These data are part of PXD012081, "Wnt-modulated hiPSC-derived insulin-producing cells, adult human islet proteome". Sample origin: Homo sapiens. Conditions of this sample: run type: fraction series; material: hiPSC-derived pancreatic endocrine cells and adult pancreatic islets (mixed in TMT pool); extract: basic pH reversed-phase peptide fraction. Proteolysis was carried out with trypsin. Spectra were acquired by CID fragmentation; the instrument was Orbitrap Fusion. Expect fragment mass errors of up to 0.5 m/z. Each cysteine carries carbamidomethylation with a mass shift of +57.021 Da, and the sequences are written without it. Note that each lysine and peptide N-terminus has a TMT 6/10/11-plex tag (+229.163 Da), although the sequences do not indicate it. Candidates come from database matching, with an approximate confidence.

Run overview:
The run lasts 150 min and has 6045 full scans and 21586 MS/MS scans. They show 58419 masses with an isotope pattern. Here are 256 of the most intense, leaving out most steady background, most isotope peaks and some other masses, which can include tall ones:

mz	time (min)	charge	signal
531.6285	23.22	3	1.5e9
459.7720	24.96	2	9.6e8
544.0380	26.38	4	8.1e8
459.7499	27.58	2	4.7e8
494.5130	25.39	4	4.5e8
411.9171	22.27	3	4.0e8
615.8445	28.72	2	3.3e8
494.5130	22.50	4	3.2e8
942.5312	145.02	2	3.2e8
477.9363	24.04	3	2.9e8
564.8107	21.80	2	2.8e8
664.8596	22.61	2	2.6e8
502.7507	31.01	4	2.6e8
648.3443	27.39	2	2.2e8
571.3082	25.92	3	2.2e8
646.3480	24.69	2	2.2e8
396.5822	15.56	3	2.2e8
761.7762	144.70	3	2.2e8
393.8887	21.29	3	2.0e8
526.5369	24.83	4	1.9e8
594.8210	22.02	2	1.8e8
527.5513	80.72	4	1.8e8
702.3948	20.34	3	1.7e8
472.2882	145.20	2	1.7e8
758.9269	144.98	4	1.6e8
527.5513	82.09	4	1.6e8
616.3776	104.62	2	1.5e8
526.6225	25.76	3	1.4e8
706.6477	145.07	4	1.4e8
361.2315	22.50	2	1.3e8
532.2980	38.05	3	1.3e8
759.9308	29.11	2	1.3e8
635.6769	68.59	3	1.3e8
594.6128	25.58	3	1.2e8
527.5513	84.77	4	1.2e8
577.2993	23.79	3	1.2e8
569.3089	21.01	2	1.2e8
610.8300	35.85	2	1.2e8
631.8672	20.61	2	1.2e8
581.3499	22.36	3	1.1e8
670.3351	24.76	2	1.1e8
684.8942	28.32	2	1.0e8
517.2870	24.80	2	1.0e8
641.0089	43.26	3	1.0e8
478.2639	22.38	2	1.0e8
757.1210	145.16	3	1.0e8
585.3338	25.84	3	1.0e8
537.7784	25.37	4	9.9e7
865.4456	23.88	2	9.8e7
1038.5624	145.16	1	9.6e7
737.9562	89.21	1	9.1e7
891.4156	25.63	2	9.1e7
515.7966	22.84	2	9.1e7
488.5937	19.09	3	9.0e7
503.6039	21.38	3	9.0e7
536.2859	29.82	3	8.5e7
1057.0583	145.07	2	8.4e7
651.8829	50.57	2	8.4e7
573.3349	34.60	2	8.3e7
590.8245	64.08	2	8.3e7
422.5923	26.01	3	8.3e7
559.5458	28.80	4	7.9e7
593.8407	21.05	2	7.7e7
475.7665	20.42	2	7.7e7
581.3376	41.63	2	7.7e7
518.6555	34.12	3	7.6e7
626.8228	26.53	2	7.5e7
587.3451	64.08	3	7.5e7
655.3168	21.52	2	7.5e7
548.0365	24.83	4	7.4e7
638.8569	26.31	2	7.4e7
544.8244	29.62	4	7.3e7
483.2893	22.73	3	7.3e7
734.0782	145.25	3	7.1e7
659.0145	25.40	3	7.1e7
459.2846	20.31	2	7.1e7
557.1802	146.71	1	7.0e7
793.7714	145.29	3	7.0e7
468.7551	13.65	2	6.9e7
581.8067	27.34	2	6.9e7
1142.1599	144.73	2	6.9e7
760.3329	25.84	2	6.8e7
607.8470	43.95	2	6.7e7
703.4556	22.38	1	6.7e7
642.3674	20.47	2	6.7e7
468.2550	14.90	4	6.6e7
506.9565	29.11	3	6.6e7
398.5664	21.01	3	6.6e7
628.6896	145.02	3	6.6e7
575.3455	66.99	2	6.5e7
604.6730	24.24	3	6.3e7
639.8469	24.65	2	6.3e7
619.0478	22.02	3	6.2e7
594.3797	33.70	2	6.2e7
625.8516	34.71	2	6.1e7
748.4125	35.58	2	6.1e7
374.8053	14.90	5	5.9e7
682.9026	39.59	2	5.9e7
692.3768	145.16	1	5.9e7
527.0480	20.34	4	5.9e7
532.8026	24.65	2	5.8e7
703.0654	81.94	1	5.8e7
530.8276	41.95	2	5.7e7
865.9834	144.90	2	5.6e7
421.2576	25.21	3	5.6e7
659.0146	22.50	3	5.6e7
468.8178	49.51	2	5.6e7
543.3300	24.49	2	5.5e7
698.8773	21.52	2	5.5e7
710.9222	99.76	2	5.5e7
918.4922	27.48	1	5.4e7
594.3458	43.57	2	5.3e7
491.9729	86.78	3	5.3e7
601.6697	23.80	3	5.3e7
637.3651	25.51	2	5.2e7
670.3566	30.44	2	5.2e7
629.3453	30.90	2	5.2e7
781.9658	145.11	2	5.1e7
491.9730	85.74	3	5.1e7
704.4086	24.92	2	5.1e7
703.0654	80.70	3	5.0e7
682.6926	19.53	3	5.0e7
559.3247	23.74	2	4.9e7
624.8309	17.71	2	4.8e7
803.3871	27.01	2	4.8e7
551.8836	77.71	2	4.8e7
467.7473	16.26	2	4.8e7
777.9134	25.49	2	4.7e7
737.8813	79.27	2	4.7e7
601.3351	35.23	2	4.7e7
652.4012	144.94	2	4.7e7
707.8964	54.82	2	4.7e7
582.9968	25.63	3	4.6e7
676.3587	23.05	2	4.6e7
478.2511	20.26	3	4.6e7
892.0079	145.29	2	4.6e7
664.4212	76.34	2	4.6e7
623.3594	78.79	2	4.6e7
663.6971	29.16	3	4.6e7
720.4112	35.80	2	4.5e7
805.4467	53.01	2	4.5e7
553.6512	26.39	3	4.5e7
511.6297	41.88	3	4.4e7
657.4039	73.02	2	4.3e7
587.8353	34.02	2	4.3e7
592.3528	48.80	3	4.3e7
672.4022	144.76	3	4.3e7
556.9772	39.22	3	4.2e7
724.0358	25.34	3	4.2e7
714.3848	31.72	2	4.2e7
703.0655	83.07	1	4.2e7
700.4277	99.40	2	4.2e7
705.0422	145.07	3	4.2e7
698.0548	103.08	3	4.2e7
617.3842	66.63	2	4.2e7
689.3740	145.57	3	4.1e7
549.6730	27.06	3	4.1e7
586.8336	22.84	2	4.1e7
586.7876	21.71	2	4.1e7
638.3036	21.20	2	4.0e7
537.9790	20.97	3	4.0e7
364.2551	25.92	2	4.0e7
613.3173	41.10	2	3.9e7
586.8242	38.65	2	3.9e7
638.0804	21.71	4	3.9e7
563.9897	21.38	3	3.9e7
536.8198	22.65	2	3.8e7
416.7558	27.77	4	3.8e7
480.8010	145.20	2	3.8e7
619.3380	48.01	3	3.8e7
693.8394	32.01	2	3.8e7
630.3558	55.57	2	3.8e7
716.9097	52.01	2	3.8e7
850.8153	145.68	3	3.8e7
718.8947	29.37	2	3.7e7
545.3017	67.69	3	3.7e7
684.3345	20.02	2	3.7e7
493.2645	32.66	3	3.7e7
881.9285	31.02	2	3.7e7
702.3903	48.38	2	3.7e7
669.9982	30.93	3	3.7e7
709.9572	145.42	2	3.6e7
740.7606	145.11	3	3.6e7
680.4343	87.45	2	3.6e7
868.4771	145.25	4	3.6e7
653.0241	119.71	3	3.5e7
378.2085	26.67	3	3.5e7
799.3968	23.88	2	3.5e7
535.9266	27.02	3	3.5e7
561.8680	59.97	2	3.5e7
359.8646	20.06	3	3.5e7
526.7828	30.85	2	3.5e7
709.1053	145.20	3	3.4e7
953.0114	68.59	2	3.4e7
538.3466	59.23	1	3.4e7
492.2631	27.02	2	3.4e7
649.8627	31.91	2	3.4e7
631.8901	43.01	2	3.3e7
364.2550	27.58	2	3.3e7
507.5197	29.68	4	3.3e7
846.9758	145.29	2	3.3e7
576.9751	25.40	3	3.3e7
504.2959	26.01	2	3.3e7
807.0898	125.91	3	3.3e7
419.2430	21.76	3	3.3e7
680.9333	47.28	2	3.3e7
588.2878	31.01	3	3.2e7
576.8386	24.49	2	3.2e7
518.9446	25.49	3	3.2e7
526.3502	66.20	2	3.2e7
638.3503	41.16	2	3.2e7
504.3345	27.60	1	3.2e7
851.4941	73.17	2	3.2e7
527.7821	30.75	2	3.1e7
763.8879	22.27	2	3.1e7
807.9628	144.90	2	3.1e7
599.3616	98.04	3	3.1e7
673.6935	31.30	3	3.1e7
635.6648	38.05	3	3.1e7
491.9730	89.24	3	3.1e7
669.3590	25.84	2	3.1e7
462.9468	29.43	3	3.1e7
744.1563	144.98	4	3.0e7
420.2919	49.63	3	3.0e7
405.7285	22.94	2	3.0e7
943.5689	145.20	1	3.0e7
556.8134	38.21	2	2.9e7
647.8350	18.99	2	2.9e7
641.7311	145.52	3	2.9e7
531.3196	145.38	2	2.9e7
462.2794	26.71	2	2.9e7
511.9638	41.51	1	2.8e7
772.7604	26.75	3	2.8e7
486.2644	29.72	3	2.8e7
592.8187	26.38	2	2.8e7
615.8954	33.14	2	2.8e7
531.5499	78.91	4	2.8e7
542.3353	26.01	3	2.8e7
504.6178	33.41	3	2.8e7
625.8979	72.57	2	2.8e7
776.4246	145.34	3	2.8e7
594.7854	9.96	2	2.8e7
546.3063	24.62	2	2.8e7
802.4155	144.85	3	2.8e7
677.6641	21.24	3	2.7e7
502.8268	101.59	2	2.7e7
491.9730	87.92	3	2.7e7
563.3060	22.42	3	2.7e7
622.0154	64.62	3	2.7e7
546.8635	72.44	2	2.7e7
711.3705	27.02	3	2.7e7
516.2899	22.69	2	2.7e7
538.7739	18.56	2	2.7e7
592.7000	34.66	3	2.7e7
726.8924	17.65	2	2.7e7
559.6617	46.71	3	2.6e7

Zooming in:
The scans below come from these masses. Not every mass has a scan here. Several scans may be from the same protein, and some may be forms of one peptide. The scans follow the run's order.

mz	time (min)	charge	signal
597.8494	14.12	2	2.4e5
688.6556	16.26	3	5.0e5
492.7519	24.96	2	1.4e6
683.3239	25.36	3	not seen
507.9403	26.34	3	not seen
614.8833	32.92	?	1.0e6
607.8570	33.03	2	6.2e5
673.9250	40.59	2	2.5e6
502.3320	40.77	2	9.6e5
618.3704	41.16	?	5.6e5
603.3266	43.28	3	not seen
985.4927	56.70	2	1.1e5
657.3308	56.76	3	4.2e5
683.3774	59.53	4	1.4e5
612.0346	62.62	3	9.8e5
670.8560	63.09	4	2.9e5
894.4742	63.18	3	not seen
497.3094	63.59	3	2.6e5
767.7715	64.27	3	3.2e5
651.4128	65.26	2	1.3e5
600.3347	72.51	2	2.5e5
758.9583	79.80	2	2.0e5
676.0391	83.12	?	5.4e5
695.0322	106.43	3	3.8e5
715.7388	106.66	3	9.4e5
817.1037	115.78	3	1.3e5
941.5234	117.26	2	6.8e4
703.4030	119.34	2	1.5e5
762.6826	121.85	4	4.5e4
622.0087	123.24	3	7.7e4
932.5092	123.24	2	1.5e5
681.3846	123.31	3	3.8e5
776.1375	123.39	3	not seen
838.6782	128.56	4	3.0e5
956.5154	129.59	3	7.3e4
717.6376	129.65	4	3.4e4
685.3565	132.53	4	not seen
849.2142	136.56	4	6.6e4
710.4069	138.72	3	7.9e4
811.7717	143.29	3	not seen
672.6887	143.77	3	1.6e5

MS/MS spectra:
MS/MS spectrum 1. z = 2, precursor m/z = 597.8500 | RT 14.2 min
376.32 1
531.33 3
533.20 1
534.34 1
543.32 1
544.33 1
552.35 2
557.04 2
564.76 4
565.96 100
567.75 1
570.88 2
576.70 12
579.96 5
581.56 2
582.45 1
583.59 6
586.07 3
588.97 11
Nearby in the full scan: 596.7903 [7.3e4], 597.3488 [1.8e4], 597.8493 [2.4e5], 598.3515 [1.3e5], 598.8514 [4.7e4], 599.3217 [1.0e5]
Possible sequences:
1) M(+15.99)GGTQVK (60%)
From: Isoform 2 of Dixin (DIXDC1, Q155Q3-2), if the peptide is right
Annotated peaks: 588.97 [p-H2O 2+]

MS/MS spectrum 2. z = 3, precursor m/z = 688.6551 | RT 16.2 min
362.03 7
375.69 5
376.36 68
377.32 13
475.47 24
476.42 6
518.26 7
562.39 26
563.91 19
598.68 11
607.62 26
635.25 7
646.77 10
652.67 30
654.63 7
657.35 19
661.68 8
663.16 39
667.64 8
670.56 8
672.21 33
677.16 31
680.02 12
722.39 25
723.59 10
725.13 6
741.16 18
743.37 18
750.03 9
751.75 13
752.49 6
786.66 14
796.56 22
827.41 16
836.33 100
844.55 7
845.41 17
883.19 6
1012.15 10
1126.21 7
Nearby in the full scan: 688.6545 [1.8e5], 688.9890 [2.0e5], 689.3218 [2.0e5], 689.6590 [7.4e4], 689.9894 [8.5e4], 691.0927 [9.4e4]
Possible sequences:
1) CTSM(+15.99)ASENSECSVK (99%)
From: Colipase (CLPS, P04118)
Annotated peaks: 376.36 [y1] | 377.32 [y1 M+1] | 475.47 [y2] | 476.42 [y2 M+1] | 562.39 [y3] | 563.91 [b8 2+] | 607.62 [b9 2+] | 635.25 [y9 2+] | 663.16 [b10-H2O 2+] | 670.56 [y10 2+] | 672.21 [b10 2+] | 722.39 [y4] | 725.13 [b4] | 751.75 [b11 2+] | 796.56 [b5] | 883.19 [b6]

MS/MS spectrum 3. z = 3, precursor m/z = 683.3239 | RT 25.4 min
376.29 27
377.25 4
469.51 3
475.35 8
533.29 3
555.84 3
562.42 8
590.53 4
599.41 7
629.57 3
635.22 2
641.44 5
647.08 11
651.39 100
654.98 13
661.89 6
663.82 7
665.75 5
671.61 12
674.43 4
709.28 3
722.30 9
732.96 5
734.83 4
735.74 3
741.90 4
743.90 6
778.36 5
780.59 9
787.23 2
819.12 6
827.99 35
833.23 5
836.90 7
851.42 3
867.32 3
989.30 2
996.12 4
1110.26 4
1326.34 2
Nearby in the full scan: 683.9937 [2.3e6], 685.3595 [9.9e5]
Relative to scan 2, the neutral mass is about 15.99 Da lighter. Recurring here: that scan's y1, y2, y3 and y4. Moved by the same mass, divided by the ion's charge: that scan's b4 to 709.28, b5 to 780.59, b6 to 867.32, b8 2+ to 555.84, b9 2+ to 599.41.
Possible sequences:
1) CTSMASENSECSVK (99%)
From: Colipase (CLPS, P04118)
Annotated peaks: 376.29 [y1] | 377.25 [y1 M+1] | 475.35 [y2] | 555.84 [b8 2+] | 562.42 [y3] | 599.41 [b9 2+] | 654.98 [b10-H2O 2+] | 663.82 [b10 2+] | 709.28 [b4] | 722.30 [y4] | 734.83 [b11-H2O 2+] | 743.90 [b11 2+] | 778.36 [b12-H2O 2+] | 780.59 [b5] | 787.23 [b12 2+] | 827.99 [b13-H2O 2+] | 836.90 [b13 2+] | 851.42 [y5] | 867.32 [b6]

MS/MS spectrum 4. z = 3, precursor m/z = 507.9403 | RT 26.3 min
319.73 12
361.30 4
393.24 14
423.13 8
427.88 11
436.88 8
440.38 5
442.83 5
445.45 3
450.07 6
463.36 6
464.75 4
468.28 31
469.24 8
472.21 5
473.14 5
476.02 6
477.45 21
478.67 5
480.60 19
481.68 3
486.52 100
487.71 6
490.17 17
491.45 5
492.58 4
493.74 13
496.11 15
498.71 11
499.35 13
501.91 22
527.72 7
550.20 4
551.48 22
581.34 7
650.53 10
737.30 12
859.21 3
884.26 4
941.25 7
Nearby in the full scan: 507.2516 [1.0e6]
Possible sequences:
1) THIGM(+15.99)SVQTFR (99%)
From: Mitochondrial 10-formyltetrahydrofolate dehydrogenase (ALDH1L2, Q3SY69)
Annotated peaks: 319.73 [b4 2+] | 393.24 [b5 2+] | 423.13 [y3] | 427.88 [b6-H2O 2+] | 436.88 [b6 2+] | 440.38 [a2] | 442.83 [y7 2+] | 468.28 [b2] | 469.24 [b2 M+1] | 477.45 [b7-H2O 2+] | 486.52 [b7 2+] | 501.91 [p-H2O 3+] | 527.72 [y9 2+] | 550.20 [b8 2+] | 551.48 [y4] | 581.34 [b3] | 650.53 [y5] | 737.30 [y6] | 884.26 [y7]

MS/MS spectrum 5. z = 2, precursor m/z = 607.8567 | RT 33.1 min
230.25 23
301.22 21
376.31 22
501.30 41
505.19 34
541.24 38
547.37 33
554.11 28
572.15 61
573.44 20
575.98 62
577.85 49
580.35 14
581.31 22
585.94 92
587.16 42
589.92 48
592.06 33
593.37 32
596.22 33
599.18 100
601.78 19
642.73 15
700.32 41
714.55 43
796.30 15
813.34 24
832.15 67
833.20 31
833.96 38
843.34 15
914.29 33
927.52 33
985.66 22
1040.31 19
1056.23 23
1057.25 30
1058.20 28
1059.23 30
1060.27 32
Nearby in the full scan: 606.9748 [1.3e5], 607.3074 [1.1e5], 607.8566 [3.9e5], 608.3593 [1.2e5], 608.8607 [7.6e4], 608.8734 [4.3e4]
Possible sequences:
1) AAEAQLGGLR (99%)
From: Rootletin (CROCC, Q5TZA2)
Annotated peaks: 301.22 [b1] | 501.30 [b3] | 554.11 [b4-H2O] | 572.15 [b4] | 599.18 [p-H2O 2+] | 700.32 [b5] | 714.55 [y7] | 796.30 [b6-NH3] | 813.34 [b6] | 843.34 [y8] | 914.29 [y9] | 927.52 [b8]

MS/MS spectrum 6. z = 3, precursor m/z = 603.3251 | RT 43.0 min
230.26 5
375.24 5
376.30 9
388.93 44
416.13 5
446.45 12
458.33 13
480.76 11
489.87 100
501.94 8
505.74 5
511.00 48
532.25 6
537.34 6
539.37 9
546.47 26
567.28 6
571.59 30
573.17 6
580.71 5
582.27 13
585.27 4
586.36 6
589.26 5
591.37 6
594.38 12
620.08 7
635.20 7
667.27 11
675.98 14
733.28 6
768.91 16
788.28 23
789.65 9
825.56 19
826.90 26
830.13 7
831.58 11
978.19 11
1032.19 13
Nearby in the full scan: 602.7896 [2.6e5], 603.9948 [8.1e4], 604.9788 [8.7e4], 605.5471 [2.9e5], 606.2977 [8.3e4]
Possible sequences:
1) LDQSDEDFKPR (99%)
From: Chondroitin sulfate glucuronyltransferase (CHPF2, Q9P2E5)
Annotated peaks: 388.93 [y4 2+] | 446.45 [y5 2+] | 458.33 [b2] | 511.00 [y6 2+] | 586.36 [b3] | 667.27 [y9-NH3 2+ or y9-H2O 2+] | 675.98 [y9 2+] | 733.28 [y10 2+] | 768.91 [b9 2+] | 788.28 [b5] | 1032.19 [b7]

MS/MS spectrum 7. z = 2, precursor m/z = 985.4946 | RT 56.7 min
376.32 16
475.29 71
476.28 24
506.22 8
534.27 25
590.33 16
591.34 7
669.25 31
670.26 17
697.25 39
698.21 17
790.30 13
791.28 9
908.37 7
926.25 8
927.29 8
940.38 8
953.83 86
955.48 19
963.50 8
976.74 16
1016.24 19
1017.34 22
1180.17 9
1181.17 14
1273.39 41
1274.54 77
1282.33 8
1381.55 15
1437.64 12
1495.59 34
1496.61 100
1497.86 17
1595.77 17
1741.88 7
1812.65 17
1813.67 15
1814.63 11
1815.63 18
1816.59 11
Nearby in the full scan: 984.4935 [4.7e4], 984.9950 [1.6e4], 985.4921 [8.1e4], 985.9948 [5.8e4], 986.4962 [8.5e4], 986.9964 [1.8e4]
Possible sequences:
1) GSCYPCPETVDVK (99%)
From: NF-X1-type zinc finger protein NFXL1 (NFXL1, Q6ZNB6)
Annotated peaks: 376.32 [y1] | 475.29 [y2] | 476.28 [y2 M+1] | 506.22 [a3] | 534.27 [b3] | 590.33 [y3] | 591.34 [y3 M+1] | 669.25 [a4] | 697.25 [b4] | 698.21 [b4 M+1] | 926.25 [a6] | 976.74 [p-H2O 2+] | 1273.39 [y9] | 1495.59 [b11]

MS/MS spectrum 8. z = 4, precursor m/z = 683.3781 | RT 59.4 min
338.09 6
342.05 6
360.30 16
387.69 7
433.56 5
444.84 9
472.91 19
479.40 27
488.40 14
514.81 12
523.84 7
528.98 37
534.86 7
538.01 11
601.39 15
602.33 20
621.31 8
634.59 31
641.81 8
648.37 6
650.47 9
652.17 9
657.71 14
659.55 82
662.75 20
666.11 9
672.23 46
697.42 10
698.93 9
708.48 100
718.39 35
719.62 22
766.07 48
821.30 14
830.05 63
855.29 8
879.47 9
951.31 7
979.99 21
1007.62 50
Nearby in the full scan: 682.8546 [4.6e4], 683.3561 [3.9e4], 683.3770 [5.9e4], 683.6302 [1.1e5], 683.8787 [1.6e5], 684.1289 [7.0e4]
Possible sequences:
1) FHCVGGSVQDPEKIPSTGK (95%)
From: Neuroendocrine convertase 2 (PCSK2, P16519)
Annotated peaks: 387.69 [b4 2+] | 601.39 [b9 2+] | 621.31 [y4] | 634.59 [y14 3+] | 718.39 [y5] | 879.47 [y12 2+] | 951.31 [y14 2+] | 979.99 [y15 2+]

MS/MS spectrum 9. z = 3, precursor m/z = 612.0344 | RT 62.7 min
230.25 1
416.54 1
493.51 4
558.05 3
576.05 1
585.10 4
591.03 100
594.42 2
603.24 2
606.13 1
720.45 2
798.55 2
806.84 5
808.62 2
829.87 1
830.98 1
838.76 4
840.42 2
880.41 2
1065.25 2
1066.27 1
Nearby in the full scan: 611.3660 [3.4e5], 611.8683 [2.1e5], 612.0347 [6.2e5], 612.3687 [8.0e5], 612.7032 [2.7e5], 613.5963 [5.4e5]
Possible sequences:
1) TIM(+15.99)EEQLVLKR (90%)
From: Complex I assembly factor ACAD9, mitochondrial (ACAD9, Q9H845)
Annotated peaks: 493.51 [y6 2+] | 558.05 [y7 2+] | 591.03 [b3]

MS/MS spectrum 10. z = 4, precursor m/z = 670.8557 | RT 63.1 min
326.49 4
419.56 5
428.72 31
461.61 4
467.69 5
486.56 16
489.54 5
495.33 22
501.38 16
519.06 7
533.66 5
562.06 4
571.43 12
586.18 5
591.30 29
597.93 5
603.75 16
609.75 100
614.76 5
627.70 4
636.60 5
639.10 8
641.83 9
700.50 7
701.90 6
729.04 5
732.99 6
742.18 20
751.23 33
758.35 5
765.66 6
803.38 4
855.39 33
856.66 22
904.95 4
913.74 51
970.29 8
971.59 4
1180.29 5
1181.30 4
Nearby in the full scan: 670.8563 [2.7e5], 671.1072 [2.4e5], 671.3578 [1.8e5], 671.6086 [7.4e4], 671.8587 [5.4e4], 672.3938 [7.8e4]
Possible sequences:
1) RGEQADHFTQTPLDPGSQVLVR (99%)
From: Alanyl-tRNA editing protein Aarsd1 (AARSD1, Q9BTE6)
Annotated peaks: 428.72 [y8 2+] | 591.30 [y11 2+] | 609.75 [b14 3+] | 641.83 [b15 3+ or y12 2+] | 742.18 [b11-H2O 2+ or b11-NH3 2+] | 751.23 [b11 2+] | 758.35 [y7] | 855.39 [y8] | 913.74 [b14 2+] | 970.29 [y9]

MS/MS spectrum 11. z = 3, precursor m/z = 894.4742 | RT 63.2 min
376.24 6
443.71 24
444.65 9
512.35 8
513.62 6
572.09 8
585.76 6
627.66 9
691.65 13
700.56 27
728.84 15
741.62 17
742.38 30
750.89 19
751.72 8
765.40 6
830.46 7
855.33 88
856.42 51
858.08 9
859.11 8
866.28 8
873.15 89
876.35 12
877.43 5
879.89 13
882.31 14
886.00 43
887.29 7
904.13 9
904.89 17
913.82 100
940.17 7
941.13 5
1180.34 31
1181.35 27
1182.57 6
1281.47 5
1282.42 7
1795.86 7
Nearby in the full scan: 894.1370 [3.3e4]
Possible sequences:
1) RGEQADHFTQTPLDPGSQVLVR picked at isotope +1 (90%)
From: Alanyl-tRNA editing protein Aarsd1 (AARSD1, Q9BTE6)
Annotated peaks: 443.71 [b6 2+] | 512.35 [b7 2+] | 572.09 [b3] | 585.76 [b8 2+] | 700.56 [b10 2+] | 741.62 [b11-H2O 2+] | 750.89 [b11 2+] | 855.33 [y8] | 856.42 [y8 M+1] | 886.00 [b6] | 904.13 [b14-H2O 2+] | 913.82 [b14 2+] | 1180.34 [y11] | 1181.35 [y11 M+1] | 1281.47 [y12]

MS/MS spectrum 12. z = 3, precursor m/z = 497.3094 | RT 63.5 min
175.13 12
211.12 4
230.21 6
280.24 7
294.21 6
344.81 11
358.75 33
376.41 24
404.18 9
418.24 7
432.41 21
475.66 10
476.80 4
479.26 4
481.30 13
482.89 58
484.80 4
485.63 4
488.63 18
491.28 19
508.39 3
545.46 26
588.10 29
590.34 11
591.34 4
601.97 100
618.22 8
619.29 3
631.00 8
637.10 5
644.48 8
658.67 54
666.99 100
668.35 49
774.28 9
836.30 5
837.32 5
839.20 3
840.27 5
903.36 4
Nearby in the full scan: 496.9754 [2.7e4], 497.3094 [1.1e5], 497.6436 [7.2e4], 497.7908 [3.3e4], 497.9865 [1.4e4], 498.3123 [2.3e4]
Possible sequences:
1) KEFEPLLR (99%)
From: Phosphatidylinositol 3,4,5-trisphosphate 5-phosphatase 2 (INPPL1, O15357)
Annotated peaks: 175.13 [y1] | 294.21 [b1 2+] | 358.75 [b2 2+] | 432.41 [b3 2+] | 481.30 [y4-NH3] | 491.28 [p-H2O 3+] | 545.46 [b5 2+] | 601.97 [b6 2+] | 658.67 [b7 2+] | 774.28 [y6] | 903.36 [y7]

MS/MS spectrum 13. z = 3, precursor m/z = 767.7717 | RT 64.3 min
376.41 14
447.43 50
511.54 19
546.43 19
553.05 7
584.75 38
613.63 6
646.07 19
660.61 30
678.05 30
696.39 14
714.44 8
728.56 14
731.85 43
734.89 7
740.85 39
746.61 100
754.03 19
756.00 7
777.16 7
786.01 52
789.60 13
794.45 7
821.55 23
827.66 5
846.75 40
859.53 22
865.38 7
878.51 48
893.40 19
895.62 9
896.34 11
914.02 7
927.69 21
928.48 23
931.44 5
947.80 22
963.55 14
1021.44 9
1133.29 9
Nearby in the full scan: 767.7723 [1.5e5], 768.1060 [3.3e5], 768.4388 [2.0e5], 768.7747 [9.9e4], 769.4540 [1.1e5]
Possible sequences:
1) RVVPLVQM(+15.99)GETDANVAK (99%)
From: Corrinoid adenosyltransferase MMAB (MMAB, Q96EY8)
Annotated peaks: 376.41 [y1] | 447.43 [y2] | 511.54 [b7 2+] | 546.43 [y3] | 584.75 [b3 or b8 2+] | 613.63 [b9 2+] | 660.61 [y4] | 678.05 [b10 2+] | 728.56 [b11 2+] | 731.85 [y5] | 777.16 [b12-H2O 2+] | 786.01 [b12 2+] | 821.55 [b13 2+] | 846.75 [y6] | 859.53 [y14 2+] | 878.51 [b14 2+] | 928.48 [b15 2+] | 947.80 [y7] | 963.55 [b16 2+]

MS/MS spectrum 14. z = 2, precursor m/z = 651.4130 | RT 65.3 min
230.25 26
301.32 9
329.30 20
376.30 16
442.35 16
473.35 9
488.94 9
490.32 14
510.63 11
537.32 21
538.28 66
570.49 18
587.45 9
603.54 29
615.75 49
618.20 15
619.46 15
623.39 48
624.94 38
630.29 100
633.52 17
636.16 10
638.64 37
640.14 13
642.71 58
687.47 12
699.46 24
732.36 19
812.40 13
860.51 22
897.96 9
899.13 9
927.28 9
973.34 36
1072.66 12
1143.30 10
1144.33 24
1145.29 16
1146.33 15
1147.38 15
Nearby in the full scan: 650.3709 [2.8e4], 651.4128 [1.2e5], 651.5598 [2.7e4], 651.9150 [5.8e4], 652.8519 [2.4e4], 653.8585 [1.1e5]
Possible sequences:
1) VLQELNK (99%)
From: Zinc finger and BTB domain-containing protein 48 (ZBTB48, P10074)
Annotated peaks: 301.32 [a1] | 329.30 [b1] | 376.30 [y1] | 442.35 [b2] | 473.35 [y2-NH3] | 490.32 [y2] | 570.49 [b3] | 603.54 [y3] | 642.71 [p-H2O 2+] | 699.46 [b4] | 732.36 [y4] | 812.40 [b5] | 860.51 [y5]

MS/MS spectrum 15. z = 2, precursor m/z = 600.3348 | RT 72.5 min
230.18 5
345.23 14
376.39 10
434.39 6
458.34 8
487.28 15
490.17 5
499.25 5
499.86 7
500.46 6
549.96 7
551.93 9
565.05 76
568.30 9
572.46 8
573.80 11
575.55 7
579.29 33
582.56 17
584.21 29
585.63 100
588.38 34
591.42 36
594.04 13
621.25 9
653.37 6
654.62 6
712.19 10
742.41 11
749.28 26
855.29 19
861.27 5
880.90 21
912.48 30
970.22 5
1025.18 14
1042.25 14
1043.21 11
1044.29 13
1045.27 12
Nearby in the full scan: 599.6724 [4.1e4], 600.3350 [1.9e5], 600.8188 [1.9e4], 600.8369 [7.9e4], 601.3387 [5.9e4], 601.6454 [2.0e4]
Possible sequences:
1) DIYQYLR (99%)
From: G2/mitotic-specific cyclin-B2 (CCNB2, O95067)
Annotated peaks: 345.23 [b1] | 458.34 [b2] | 579.29 [y4] | 591.42 [p-H2O 2+] | 621.25 [b3] | 742.41 [y5] | 749.28 [b4] | 855.29 [y6] | 912.48 [b5]

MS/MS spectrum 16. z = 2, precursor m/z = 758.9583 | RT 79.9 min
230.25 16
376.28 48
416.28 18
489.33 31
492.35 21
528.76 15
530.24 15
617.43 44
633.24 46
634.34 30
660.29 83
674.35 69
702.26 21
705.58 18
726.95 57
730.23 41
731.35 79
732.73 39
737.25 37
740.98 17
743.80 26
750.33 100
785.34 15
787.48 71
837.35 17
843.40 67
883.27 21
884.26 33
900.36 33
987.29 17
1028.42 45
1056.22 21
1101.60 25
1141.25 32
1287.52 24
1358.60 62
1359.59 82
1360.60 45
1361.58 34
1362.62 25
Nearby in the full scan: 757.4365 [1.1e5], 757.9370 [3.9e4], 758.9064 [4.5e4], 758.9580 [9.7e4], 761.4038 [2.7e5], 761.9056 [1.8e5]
Possible sequences:
1) GENSILGQLK (99%)
From: Phospholipase D1 (PLD1, Q13393)
Annotated peaks: 376.28 [y1] | 416.28 [b2] | 489.33 [y2] | 530.24 [b3] | 617.43 [y3] | 674.35 [y4] | 702.26 [a5] | 730.23 [b5] | 787.48 [y5] | 843.40 [b6] | 883.27 [b7-NH3] | 900.36 [y6 or b7] | 987.29 [y7] | 1028.42 [b8] | 1101.60 [y8]

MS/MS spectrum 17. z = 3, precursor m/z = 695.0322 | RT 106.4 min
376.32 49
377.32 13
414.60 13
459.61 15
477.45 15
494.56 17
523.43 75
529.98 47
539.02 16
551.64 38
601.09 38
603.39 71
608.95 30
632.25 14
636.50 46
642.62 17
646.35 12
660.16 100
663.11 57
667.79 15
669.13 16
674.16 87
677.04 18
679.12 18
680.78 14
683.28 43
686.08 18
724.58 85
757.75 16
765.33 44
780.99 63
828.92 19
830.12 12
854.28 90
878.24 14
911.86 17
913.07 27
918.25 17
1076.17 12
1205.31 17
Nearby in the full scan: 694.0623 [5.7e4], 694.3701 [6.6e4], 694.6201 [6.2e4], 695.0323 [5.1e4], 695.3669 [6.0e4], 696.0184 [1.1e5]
Possible sequences:
1) GTVEACASAEIEIM(+15.99)K (99%)
From: Insulin-like growth factor 2 mRNA-binding protein 2 (IGF2BP2, Q9Y6M1)
Annotated peaks: 376.32 [y1] | 377.32 [y1 M+1] | 459.61 [b7 2+] | 523.43 [y2] | 529.98 [b9-H2O 2+] | 539.02 [b9 2+] | 603.39 [b10 2+] | 636.50 [y3] | 660.16 [b11 2+] | 724.58 [b12 2+] | 765.33 [y4] | 780.99 [b13 2+] | 854.28 [b14 2+] | 918.25 [b7]

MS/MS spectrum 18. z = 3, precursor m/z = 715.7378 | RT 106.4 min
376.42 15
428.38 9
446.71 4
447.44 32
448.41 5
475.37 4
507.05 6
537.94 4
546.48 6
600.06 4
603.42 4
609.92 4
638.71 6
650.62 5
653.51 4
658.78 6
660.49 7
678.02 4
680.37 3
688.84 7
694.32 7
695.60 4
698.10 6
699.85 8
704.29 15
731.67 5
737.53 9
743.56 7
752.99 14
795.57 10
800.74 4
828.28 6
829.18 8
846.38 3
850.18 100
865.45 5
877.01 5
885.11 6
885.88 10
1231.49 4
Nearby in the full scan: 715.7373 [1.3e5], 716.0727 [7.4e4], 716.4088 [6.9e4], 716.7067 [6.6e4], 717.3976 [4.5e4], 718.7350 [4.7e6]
Compared with scan 13, this peptide measures about 156.10 Da lighter. Recurring here: scan 13's y1, y2, y3, y4, y5 and y6. Shifted by that mass, divided by the ion's charge: scan 13's b10 2+ to 600.06 (b9 2+ here), b11 2+ to 650.62 (b10 2+ here), b13 2+ to 743.56 (b12 2+ here), b14 2+ to 800.74 (b13 2+ here), b15 2+ to 850.18 (b14 2+ here).
Possible sequences:
1) VVPLVQM(+15.99)GETDANVAK (99%)
From: Corrinoid adenosyltransferase MMAB (MMAB, Q96EY8)
Annotated peaks: 376.42 [y1] | 428.38 [b2] | 447.44 [y2] | 448.41 [y2 M+1] | 546.48 [y3] | 600.06 [b9 2+] | 638.71 [b4] | 650.62 [b10 2+] | 660.49 [y4] | 731.67 [y5] | 737.53 [b5] | 743.56 [b12 2+] | 800.74 [b13 2+] | 846.38 [y6] | 850.18 [b14 2+] | 865.45 [b6] | 885.88 [b15 2+]

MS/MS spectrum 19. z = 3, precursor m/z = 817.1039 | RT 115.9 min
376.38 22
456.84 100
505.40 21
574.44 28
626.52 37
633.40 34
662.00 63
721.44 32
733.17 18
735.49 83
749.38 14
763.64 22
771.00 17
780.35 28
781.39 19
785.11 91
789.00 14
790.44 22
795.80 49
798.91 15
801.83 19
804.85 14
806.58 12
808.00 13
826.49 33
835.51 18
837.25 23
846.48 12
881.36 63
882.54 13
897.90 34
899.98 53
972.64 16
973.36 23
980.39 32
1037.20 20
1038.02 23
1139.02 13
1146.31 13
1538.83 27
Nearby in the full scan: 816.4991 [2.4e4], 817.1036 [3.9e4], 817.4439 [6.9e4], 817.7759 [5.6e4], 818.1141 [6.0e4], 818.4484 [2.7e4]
Possible sequences:
1) HVQDQPLGM(+15.99)AFVTFQEK (99%)
From: Mechanosensitive cation channel TMEM63A (TMEM63A, O94886)
Annotated peaks: 376.38 [y1] | 505.40 [y2] | 626.52 [b9 2+] | 633.40 [y3] | 662.00 [b10 2+] | 735.49 [b11 2+] | 749.38 [y11-H2O 2+] | 780.35 [y4] | 785.11 [b12 2+] | 826.49 [b13-H2O 2+] | 835.51 [b13 2+] | 837.25 [b5] | 881.36 [y5] | 882.54 [y5 M+1] | 899.98 [b14-H2O 2+] | 973.36 [b15 2+] | 980.39 [y6] | 1038.02 [b16 2+]

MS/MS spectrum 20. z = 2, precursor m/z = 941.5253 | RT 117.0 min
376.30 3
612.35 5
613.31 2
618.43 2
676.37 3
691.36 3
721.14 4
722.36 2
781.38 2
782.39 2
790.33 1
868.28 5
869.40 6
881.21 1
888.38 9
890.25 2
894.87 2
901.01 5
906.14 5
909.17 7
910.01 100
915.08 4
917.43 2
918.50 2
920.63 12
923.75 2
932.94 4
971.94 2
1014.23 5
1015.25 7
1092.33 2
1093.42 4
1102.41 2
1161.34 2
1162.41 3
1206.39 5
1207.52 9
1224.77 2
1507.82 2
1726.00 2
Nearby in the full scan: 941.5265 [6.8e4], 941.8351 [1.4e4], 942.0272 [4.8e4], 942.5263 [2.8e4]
Possible sequences:
1) ALM(+15.99)DNPTLYLEK (90%)
From: Transcription initiation factor TFIID subunit 6 (TAF6, P49848)
Annotated peaks: 376.30 [y1] | 676.37 [b4] | 781.38 [y4] | 790.33 [b5] | 869.40 [b6-H2O] | 1206.39 [y8]

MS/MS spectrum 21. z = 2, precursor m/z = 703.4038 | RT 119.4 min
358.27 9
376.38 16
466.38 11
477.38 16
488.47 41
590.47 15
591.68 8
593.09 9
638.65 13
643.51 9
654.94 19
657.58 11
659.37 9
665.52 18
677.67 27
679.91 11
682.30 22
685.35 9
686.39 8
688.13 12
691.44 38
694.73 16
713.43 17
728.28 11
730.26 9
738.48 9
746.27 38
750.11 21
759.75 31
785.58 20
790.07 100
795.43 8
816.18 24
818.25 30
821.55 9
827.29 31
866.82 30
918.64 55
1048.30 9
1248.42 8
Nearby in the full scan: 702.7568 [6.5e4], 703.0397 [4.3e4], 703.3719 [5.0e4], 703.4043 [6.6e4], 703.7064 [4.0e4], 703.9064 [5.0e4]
Possible sequences:
1) QLNAFDISLR (90%)
From: Phosphatidylinositol 3,4,5-trisphosphate 5-phosphatase 2 (INPPL1, O15357)
Annotated peaks: 358.27 [b1] | 488.47 [y4] | 638.65 [b4-H2O] | 694.73 [p-H2O 2+] | 785.58 [b5-H2O] | 821.55 [y7] | 918.64 [b6]

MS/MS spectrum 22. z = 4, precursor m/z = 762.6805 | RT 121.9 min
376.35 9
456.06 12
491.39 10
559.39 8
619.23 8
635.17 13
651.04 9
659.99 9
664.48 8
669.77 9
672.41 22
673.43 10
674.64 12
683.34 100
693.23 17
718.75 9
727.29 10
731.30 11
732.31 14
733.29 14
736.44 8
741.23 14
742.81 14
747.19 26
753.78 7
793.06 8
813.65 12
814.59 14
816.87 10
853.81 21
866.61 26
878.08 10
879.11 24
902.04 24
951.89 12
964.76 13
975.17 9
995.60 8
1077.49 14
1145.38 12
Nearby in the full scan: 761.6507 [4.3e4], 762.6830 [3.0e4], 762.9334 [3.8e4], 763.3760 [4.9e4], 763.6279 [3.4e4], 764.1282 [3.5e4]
Possible sequences:
1) DTLLSPDSSFEYVPPKPKPSR (99%)
From: Chromosome-associated kinesin KIF4A (KIF4A, O95239)
Annotated peaks: 559.39 [b3] | 664.48 [y13 3+] | 672.41 [b4] | 673.43 [b4 M+1] | 683.34 [y8 2+] | 693.23 [y14 3+] | 813.65 [y5] | 902.04 [y20 3+] | 995.60 [y13 2+] | 1145.38 [y16 2+ or b9]

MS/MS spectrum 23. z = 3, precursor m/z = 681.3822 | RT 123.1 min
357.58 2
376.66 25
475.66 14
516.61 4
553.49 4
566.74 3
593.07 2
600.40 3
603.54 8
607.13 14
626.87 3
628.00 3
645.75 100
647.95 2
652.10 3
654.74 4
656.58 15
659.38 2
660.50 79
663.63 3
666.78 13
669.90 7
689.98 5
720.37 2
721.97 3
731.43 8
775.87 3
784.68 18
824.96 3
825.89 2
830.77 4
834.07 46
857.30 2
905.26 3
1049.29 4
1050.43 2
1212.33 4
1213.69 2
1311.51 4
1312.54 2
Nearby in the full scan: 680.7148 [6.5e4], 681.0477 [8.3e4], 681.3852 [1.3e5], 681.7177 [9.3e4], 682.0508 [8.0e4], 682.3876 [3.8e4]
Possible sequences:
1) TLGQEFSGYVQQVK (90%)
From: Fumarate hydratase, mitochondrial (FH, P07954)
Annotated peaks: 376.66 [y1] | 475.66 [y2] | 603.54 [y3] | 607.13 [b9 2+] | 656.58 [b10 2+] | 720.37 [b11 2+] | 731.43 [y4] | 784.68 [b12 2+] | 824.96 [b13-H2O 2+] | 830.77 [y5] | 834.07 [b13 2+]

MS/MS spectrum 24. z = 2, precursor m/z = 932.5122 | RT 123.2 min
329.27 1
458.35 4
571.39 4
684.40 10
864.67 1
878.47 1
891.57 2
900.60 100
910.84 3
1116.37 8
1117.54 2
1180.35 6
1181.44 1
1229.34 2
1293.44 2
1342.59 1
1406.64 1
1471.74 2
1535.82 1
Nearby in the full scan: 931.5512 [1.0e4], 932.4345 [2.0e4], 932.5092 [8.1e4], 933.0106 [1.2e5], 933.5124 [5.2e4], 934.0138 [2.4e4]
Possible sequences:
1) VEILPM(+15.99)PYVTEATR (90%)
From: Chondroitin sulfate glucuronyltransferase (CHPF2, Q9P2E5)
Annotated peaks: 458.35 [b2] | 571.39 [b3] | 684.40 [b4] | 900.60 [a6] | 1180.35 [y10] | 1181.44 [y10 M+1]

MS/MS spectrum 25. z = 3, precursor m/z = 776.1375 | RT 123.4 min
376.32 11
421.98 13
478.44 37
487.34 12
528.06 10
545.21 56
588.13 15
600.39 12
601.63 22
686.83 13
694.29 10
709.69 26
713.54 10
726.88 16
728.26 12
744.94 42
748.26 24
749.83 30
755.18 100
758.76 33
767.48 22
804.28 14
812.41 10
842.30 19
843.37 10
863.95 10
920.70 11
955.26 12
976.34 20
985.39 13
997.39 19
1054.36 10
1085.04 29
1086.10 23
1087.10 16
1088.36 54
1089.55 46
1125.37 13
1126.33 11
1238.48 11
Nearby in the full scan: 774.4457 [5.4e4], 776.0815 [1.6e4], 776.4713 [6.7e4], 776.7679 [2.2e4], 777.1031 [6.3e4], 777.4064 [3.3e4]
Possible sequences:
1) QELQNLVAIPEKEK (99%)
From: bMERB domain-containing protein 1 (BMERB1, Q96MC5)
Annotated peaks: 545.21 [y5 2+] | 686.83 [y8 2+] | 728.26 [b4] | 842.30 [b5] | 843.37 [b5 M+1] | 863.95 [y11 2+] | 920.70 [y12 2+] | 955.26 [b6] | 985.39 [y13 2+] | 1054.36 [b7] | 1088.36 [y5] | 1089.55 [y5 M+1] | 1125.37 [b8] | 1126.33 [b8 M+1] | 1238.48 [b9]

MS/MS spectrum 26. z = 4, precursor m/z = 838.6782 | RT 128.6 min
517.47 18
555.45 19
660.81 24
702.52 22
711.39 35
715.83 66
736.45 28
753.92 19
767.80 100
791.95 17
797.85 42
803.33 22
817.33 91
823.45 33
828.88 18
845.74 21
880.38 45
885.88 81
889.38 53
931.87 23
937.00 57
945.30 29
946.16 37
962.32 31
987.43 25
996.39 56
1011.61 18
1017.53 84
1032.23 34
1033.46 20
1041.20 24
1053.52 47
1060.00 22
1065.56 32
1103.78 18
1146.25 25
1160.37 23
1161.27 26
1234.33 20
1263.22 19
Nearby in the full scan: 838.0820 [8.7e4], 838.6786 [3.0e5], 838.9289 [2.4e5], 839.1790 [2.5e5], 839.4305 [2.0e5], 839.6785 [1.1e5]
Possible sequences:
1) GLTCEGDKTIVGSITNTNFGICHDAGR (99%)
From: Colipase (CLPS, P04118)
Annotated peaks: 845.74 [b12 2+] | 889.38 [b13 2+] | 962.32 [b7] | 987.43 [b15-NH3 2+ or b15-H2O 2+] | 996.39 [b15 2+] | 1032.23 [y9] | 1053.52 [b16 2+] | 1060.00 [b26 3+] | 1103.78 [b17 2+] | 1146.25 [y10] | 1160.37 [b18 2+] | 1234.33 [b19 2+]

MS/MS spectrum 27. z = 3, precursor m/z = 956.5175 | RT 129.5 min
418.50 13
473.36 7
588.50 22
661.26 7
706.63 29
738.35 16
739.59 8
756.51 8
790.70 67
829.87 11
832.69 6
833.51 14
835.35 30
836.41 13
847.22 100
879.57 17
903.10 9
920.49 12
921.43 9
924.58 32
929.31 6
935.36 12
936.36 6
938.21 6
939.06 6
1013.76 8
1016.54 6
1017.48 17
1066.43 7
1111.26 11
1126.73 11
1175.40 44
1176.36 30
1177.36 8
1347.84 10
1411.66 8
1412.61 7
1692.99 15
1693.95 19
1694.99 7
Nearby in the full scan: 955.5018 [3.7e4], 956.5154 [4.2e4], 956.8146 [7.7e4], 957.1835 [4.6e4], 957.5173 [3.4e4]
Possible sequences:
1) AHWLSIEGCQPAIPENPPPAPK (90%)
From: Transcription initiation factor TFIID subunit 6 (TAF6, P49848)
Annotated peaks: 418.50 [y6 2+] | 473.36 [y2] | 588.50 [y9 2+] | 706.63 [b10 2+] | 738.35 [y5] | 790.70 [b12 2+] | 835.35 [y6] | 836.41 [y6 M+1] | 847.22 [b13 2+] | 1013.76 [y17-H2O 2+ or y17-NH3 2+] | 1017.48 [b16 2+] | 1066.43 [b7] | 1175.40 [y9] | 1176.36 [y9 M+1] | 1411.66 [b10] | 1412.61 [b10 M+1] | 1692.99 [b13] | 1693.95 [b13 M+1]

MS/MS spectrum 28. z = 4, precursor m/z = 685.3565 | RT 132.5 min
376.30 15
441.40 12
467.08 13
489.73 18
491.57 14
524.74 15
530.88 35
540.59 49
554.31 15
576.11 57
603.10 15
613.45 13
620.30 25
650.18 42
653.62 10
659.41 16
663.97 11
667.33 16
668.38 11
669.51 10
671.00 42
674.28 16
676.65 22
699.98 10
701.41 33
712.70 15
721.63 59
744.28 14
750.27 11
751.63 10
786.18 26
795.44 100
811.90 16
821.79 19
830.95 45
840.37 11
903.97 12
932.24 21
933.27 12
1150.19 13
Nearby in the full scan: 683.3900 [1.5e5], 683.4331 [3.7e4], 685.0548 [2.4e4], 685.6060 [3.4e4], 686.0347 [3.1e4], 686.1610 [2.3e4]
Possible sequences:
1) LLNCSDFAFTDM(+15.99)TKEDK (99%)
From: Vacuolar protein sorting-associated protein 33B (VPS33B, Q9H267)
Annotated peaks: 376.30 [y1] | 576.11 [b8 2+] | 613.45 [y6 2+] | 620.30 [y3] | 699.98 [b10 2+] | 721.63 [y8 2+] | 903.97 [y11 2+]

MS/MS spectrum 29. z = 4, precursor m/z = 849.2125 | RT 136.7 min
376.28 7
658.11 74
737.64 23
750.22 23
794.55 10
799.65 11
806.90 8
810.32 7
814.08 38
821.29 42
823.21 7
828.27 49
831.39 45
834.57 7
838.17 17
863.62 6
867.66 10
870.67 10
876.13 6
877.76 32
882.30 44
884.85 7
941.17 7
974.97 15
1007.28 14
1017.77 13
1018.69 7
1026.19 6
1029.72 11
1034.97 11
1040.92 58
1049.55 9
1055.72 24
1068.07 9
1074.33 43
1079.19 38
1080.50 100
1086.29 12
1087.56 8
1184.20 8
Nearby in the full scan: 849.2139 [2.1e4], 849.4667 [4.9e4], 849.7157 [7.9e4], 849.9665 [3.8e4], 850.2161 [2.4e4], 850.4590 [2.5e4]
Possible sequences:
1) IEYDTFGELKVPNDKYYGAQTVR (99%)
From: Fumarate hydratase, mitochondrial (FH, P07954)
Annotated peaks: 658.11 [y9 2+] | 737.64 [y15 3+] | 794.55 [y7] | 799.65 [y17 3+] | 821.29 [y12 2+] | 828.27 [b10 2+] | 867.66 [b16 3+] | 870.67 [y13 2+] | 877.76 [b11 2+] | 882.30 [y19 3+] | 941.17 [b18 3+] | 974.97 [y21 3+ or b13-NH3 2+] | 1040.92 [b14 2+] | 1049.55 [y14 2+] | 1055.72 [b7] | 1074.33 [b22 3+]

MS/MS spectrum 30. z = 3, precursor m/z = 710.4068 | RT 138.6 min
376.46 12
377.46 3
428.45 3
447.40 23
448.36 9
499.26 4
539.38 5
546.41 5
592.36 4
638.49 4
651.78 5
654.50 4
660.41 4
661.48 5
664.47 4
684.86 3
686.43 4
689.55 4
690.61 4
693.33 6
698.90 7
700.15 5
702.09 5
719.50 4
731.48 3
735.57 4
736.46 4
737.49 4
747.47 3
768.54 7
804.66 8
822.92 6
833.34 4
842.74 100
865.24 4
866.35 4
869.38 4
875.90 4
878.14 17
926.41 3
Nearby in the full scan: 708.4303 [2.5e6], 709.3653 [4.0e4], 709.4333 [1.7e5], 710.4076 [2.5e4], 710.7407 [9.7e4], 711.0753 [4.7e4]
Relative to scan 18, this peptide measures about 15.99 Da lighter. Shared peaks include scan 18's b2, b4, y1, y2, y3, y4 and y5.
Possible sequences:
1) VVPLVQMGETDANVAK (99%)
From: Corrinoid adenosyltransferase MMAB (MMAB, Q96EY8)
Annotated peaks: 376.46 [y1] | 377.46 [y1 M+1] | 428.45 [b2] | 447.40 [y2] | 448.36 [y2 M+1] | 546.41 [y3] | 638.49 [b4] | 660.41 [y4] | 719.50 [b5-H2O] | 731.48 [y5]

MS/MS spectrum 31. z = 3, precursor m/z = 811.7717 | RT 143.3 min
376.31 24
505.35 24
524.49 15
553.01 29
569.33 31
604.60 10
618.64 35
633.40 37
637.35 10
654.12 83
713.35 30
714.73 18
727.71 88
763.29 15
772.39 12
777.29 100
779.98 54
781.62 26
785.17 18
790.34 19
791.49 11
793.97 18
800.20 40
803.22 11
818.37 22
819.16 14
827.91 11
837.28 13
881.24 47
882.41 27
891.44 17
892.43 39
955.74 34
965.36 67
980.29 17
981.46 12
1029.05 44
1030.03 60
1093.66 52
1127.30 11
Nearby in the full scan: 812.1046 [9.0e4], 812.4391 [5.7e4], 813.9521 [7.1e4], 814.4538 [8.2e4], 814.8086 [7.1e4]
Relative to scan 19, the neutral mass is about 16.00 Da lighter. Shared peaks include scan 19's y1, y2 and y3. Shifted by that mass, divided by the ion's charge: that scan's b9 2+ to 618.64, b10 2+ to 654.12, b11 2+ to 727.71, b12 2+ to 777.29, b13 2+ to 827.91.
Possible sequences:
1) HVQDQPLGMAFVTFQEK (99%)
From: Mechanosensitive cation channel TMEM63A (TMEM63A, O94886)
Annotated peaks: 376.31 [y1] | 505.35 [y2] | 524.49 [b7 2+] | 553.01 [b8 2+] | 618.64 [b9 2+] | 633.40 [y3] | 654.12 [b10 2+] | 727.71 [b11 2+] | 777.29 [b12 2+] | 827.91 [b13 2+] | 965.36 [b15 2+]

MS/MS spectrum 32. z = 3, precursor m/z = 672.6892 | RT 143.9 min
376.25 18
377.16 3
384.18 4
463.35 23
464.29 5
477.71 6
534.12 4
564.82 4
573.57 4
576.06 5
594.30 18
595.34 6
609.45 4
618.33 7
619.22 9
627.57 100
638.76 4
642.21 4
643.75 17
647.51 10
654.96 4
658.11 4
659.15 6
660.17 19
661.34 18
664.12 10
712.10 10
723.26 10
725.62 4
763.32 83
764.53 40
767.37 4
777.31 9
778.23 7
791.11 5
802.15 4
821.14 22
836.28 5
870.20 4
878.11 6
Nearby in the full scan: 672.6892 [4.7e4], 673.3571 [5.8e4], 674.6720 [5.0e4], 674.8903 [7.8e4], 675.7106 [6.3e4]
Possible sequences:
1) SLSFVPGNDFEMSK (99%)
From: AT-rich interactive domain-containing protein 1A (ARID1A, O14497)
Annotated peaks: 376.25 [y1] | 377.16 [y1 M+1] | 463.35 [y2] | 464.29 [y2 M+1] | 594.30 [y3] | 595.34 [y3 M+1] | 627.57 [y9 2+] | 647.51 [b10 2+] | 664.12 [b4] | 712.10 [b11 2+] | 723.26 [y4] | 763.32 [b5] | 777.31 [b12 2+] | 821.14 [b13 2+]

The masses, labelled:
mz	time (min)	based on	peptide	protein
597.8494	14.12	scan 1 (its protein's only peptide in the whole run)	M(+15.99)GGTQVK (uncertain)	DIXDC1, if the peptide is right (rests on one peptide)
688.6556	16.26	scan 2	CTSM(+15.99)ASENSECSVK	CLPS
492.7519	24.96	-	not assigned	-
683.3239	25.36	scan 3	CTSMASENSECSVK	CLPS
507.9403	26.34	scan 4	THIGM(+15.99)SVQTFR	ALDH1L2
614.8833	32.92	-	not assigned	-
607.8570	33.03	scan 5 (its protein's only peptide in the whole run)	AAEAQLGGLR	CROCC (rests on one peptide)
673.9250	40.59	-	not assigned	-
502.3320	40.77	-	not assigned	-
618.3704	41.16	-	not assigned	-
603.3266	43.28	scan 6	LDQSDEDFKPR	CHPF2
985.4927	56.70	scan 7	GSCYPCPETVDVK	NFXL1
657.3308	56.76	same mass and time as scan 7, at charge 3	GSCYPCPETVDVK	NFXL1
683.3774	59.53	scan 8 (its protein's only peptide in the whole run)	FHCVGGSVQDPEKIPSTGK	PCSK2 (rests on one peptide)
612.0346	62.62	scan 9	TIM(+15.99)EEQLVLKR	ACAD9
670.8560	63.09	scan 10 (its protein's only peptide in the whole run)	RGEQADHFTQTPLDPGSQVLVR	AARSD1 (rests on one peptide)
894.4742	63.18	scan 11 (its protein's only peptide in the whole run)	RGEQADHFTQTPLDPGSQVLVR picked at isotope +1	AARSD1 (rests on one peptide)
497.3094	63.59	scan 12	KEFEPLLR	INPPL1
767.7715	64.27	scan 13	RVVPLVQM(+15.99)GETDANVAK	MMAB
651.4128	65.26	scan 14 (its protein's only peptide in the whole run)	VLQELNK	ZBTB48 (rests on one peptide)
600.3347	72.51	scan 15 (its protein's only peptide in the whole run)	DIYQYLR	CCNB2 (rests on one peptide)
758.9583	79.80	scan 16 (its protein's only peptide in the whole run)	GENSILGQLK	PLD1 (rests on one peptide)
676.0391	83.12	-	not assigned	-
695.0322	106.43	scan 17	GTVEACASAEIEIM(+15.99)K	IGF2BP2
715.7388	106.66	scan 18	VVPLVQM(+15.99)GETDANVAK	MMAB
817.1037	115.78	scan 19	HVQDQPLGM(+15.99)AFVTFQEK	TMEM63A
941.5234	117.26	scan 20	ALM(+15.99)DNPTLYLEK	TAF6
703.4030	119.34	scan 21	QLNAFDISLR	INPPL1
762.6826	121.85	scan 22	DTLLSPDSSFEYVPPKPKPSR	KIF4A
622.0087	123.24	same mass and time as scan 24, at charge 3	VEILPM(+15.99)PYVTEATR	CHPF2
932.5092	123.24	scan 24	VEILPM(+15.99)PYVTEATR	CHPF2
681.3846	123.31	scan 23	TLGQEFSGYVQQVK	FH
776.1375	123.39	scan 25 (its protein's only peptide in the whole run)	QELQNLVAIPEKEK	BMERB1 (rests on one peptide)
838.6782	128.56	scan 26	GLTCEGDKTIVGSITNTNFGICHDAGR	CLPS
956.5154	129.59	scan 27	AHWLSIEGCQPAIPENPPPAPK	TAF6
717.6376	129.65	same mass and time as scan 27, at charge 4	AHWLSIEGCQPAIPENPPPAPK	TAF6
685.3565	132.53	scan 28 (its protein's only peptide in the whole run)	LLNCSDFAFTDM(+15.99)TKEDK	VPS33B (rests on one peptide)
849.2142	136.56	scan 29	IEYDTFGELKVPNDKYYGAQTVR	FH
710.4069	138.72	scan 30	VVPLVQMGETDANVAK	MMAB
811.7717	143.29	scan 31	HVQDQPLGMAFVTFQEK	TMEM63A
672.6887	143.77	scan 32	SLSFVPGNDFEMSK	ARID1A

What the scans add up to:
- Scans 2, 3 and 26: 2 peptides of Colipase (CLPS, P04118). These scans cover residues 56-69 and 83-109 of its 112 residues.
- Scans 6 and 24: 2 peptides of Chondroitin sulfate glucuronyltransferase (CHPF2, Q9P2E5). These scans cover residues 61-71 and 475-488 of its 772 residues.
- Scans 12 and 21: 2 peptides of Phosphatidylinositol 3,4,5-trisphosphate 5-phosphatase 2 (INPPL1, O15357). These scans cover residues 589-598 and 626-633 of its 1258 residues.
- Scans 13, 18 and 30: 2 peptides of Corrinoid adenosyltransferase MMAB (MMAB, Q96EY8). These scans cover residues 195-211 of its 250 residues.
- Scans 20 and 27: 2 peptides of Transcription initiation factor TFIID subunit 6 (TAF6, P49848). These scans cover residues 133-154 and 288-299 of its 677 residues.
- Scans 23 and 29: 2 peptides of Fumarate hydratase, mitochondrial (FH, P07954). These scans cover residues 52-74 and 243-256 of its 510 residues.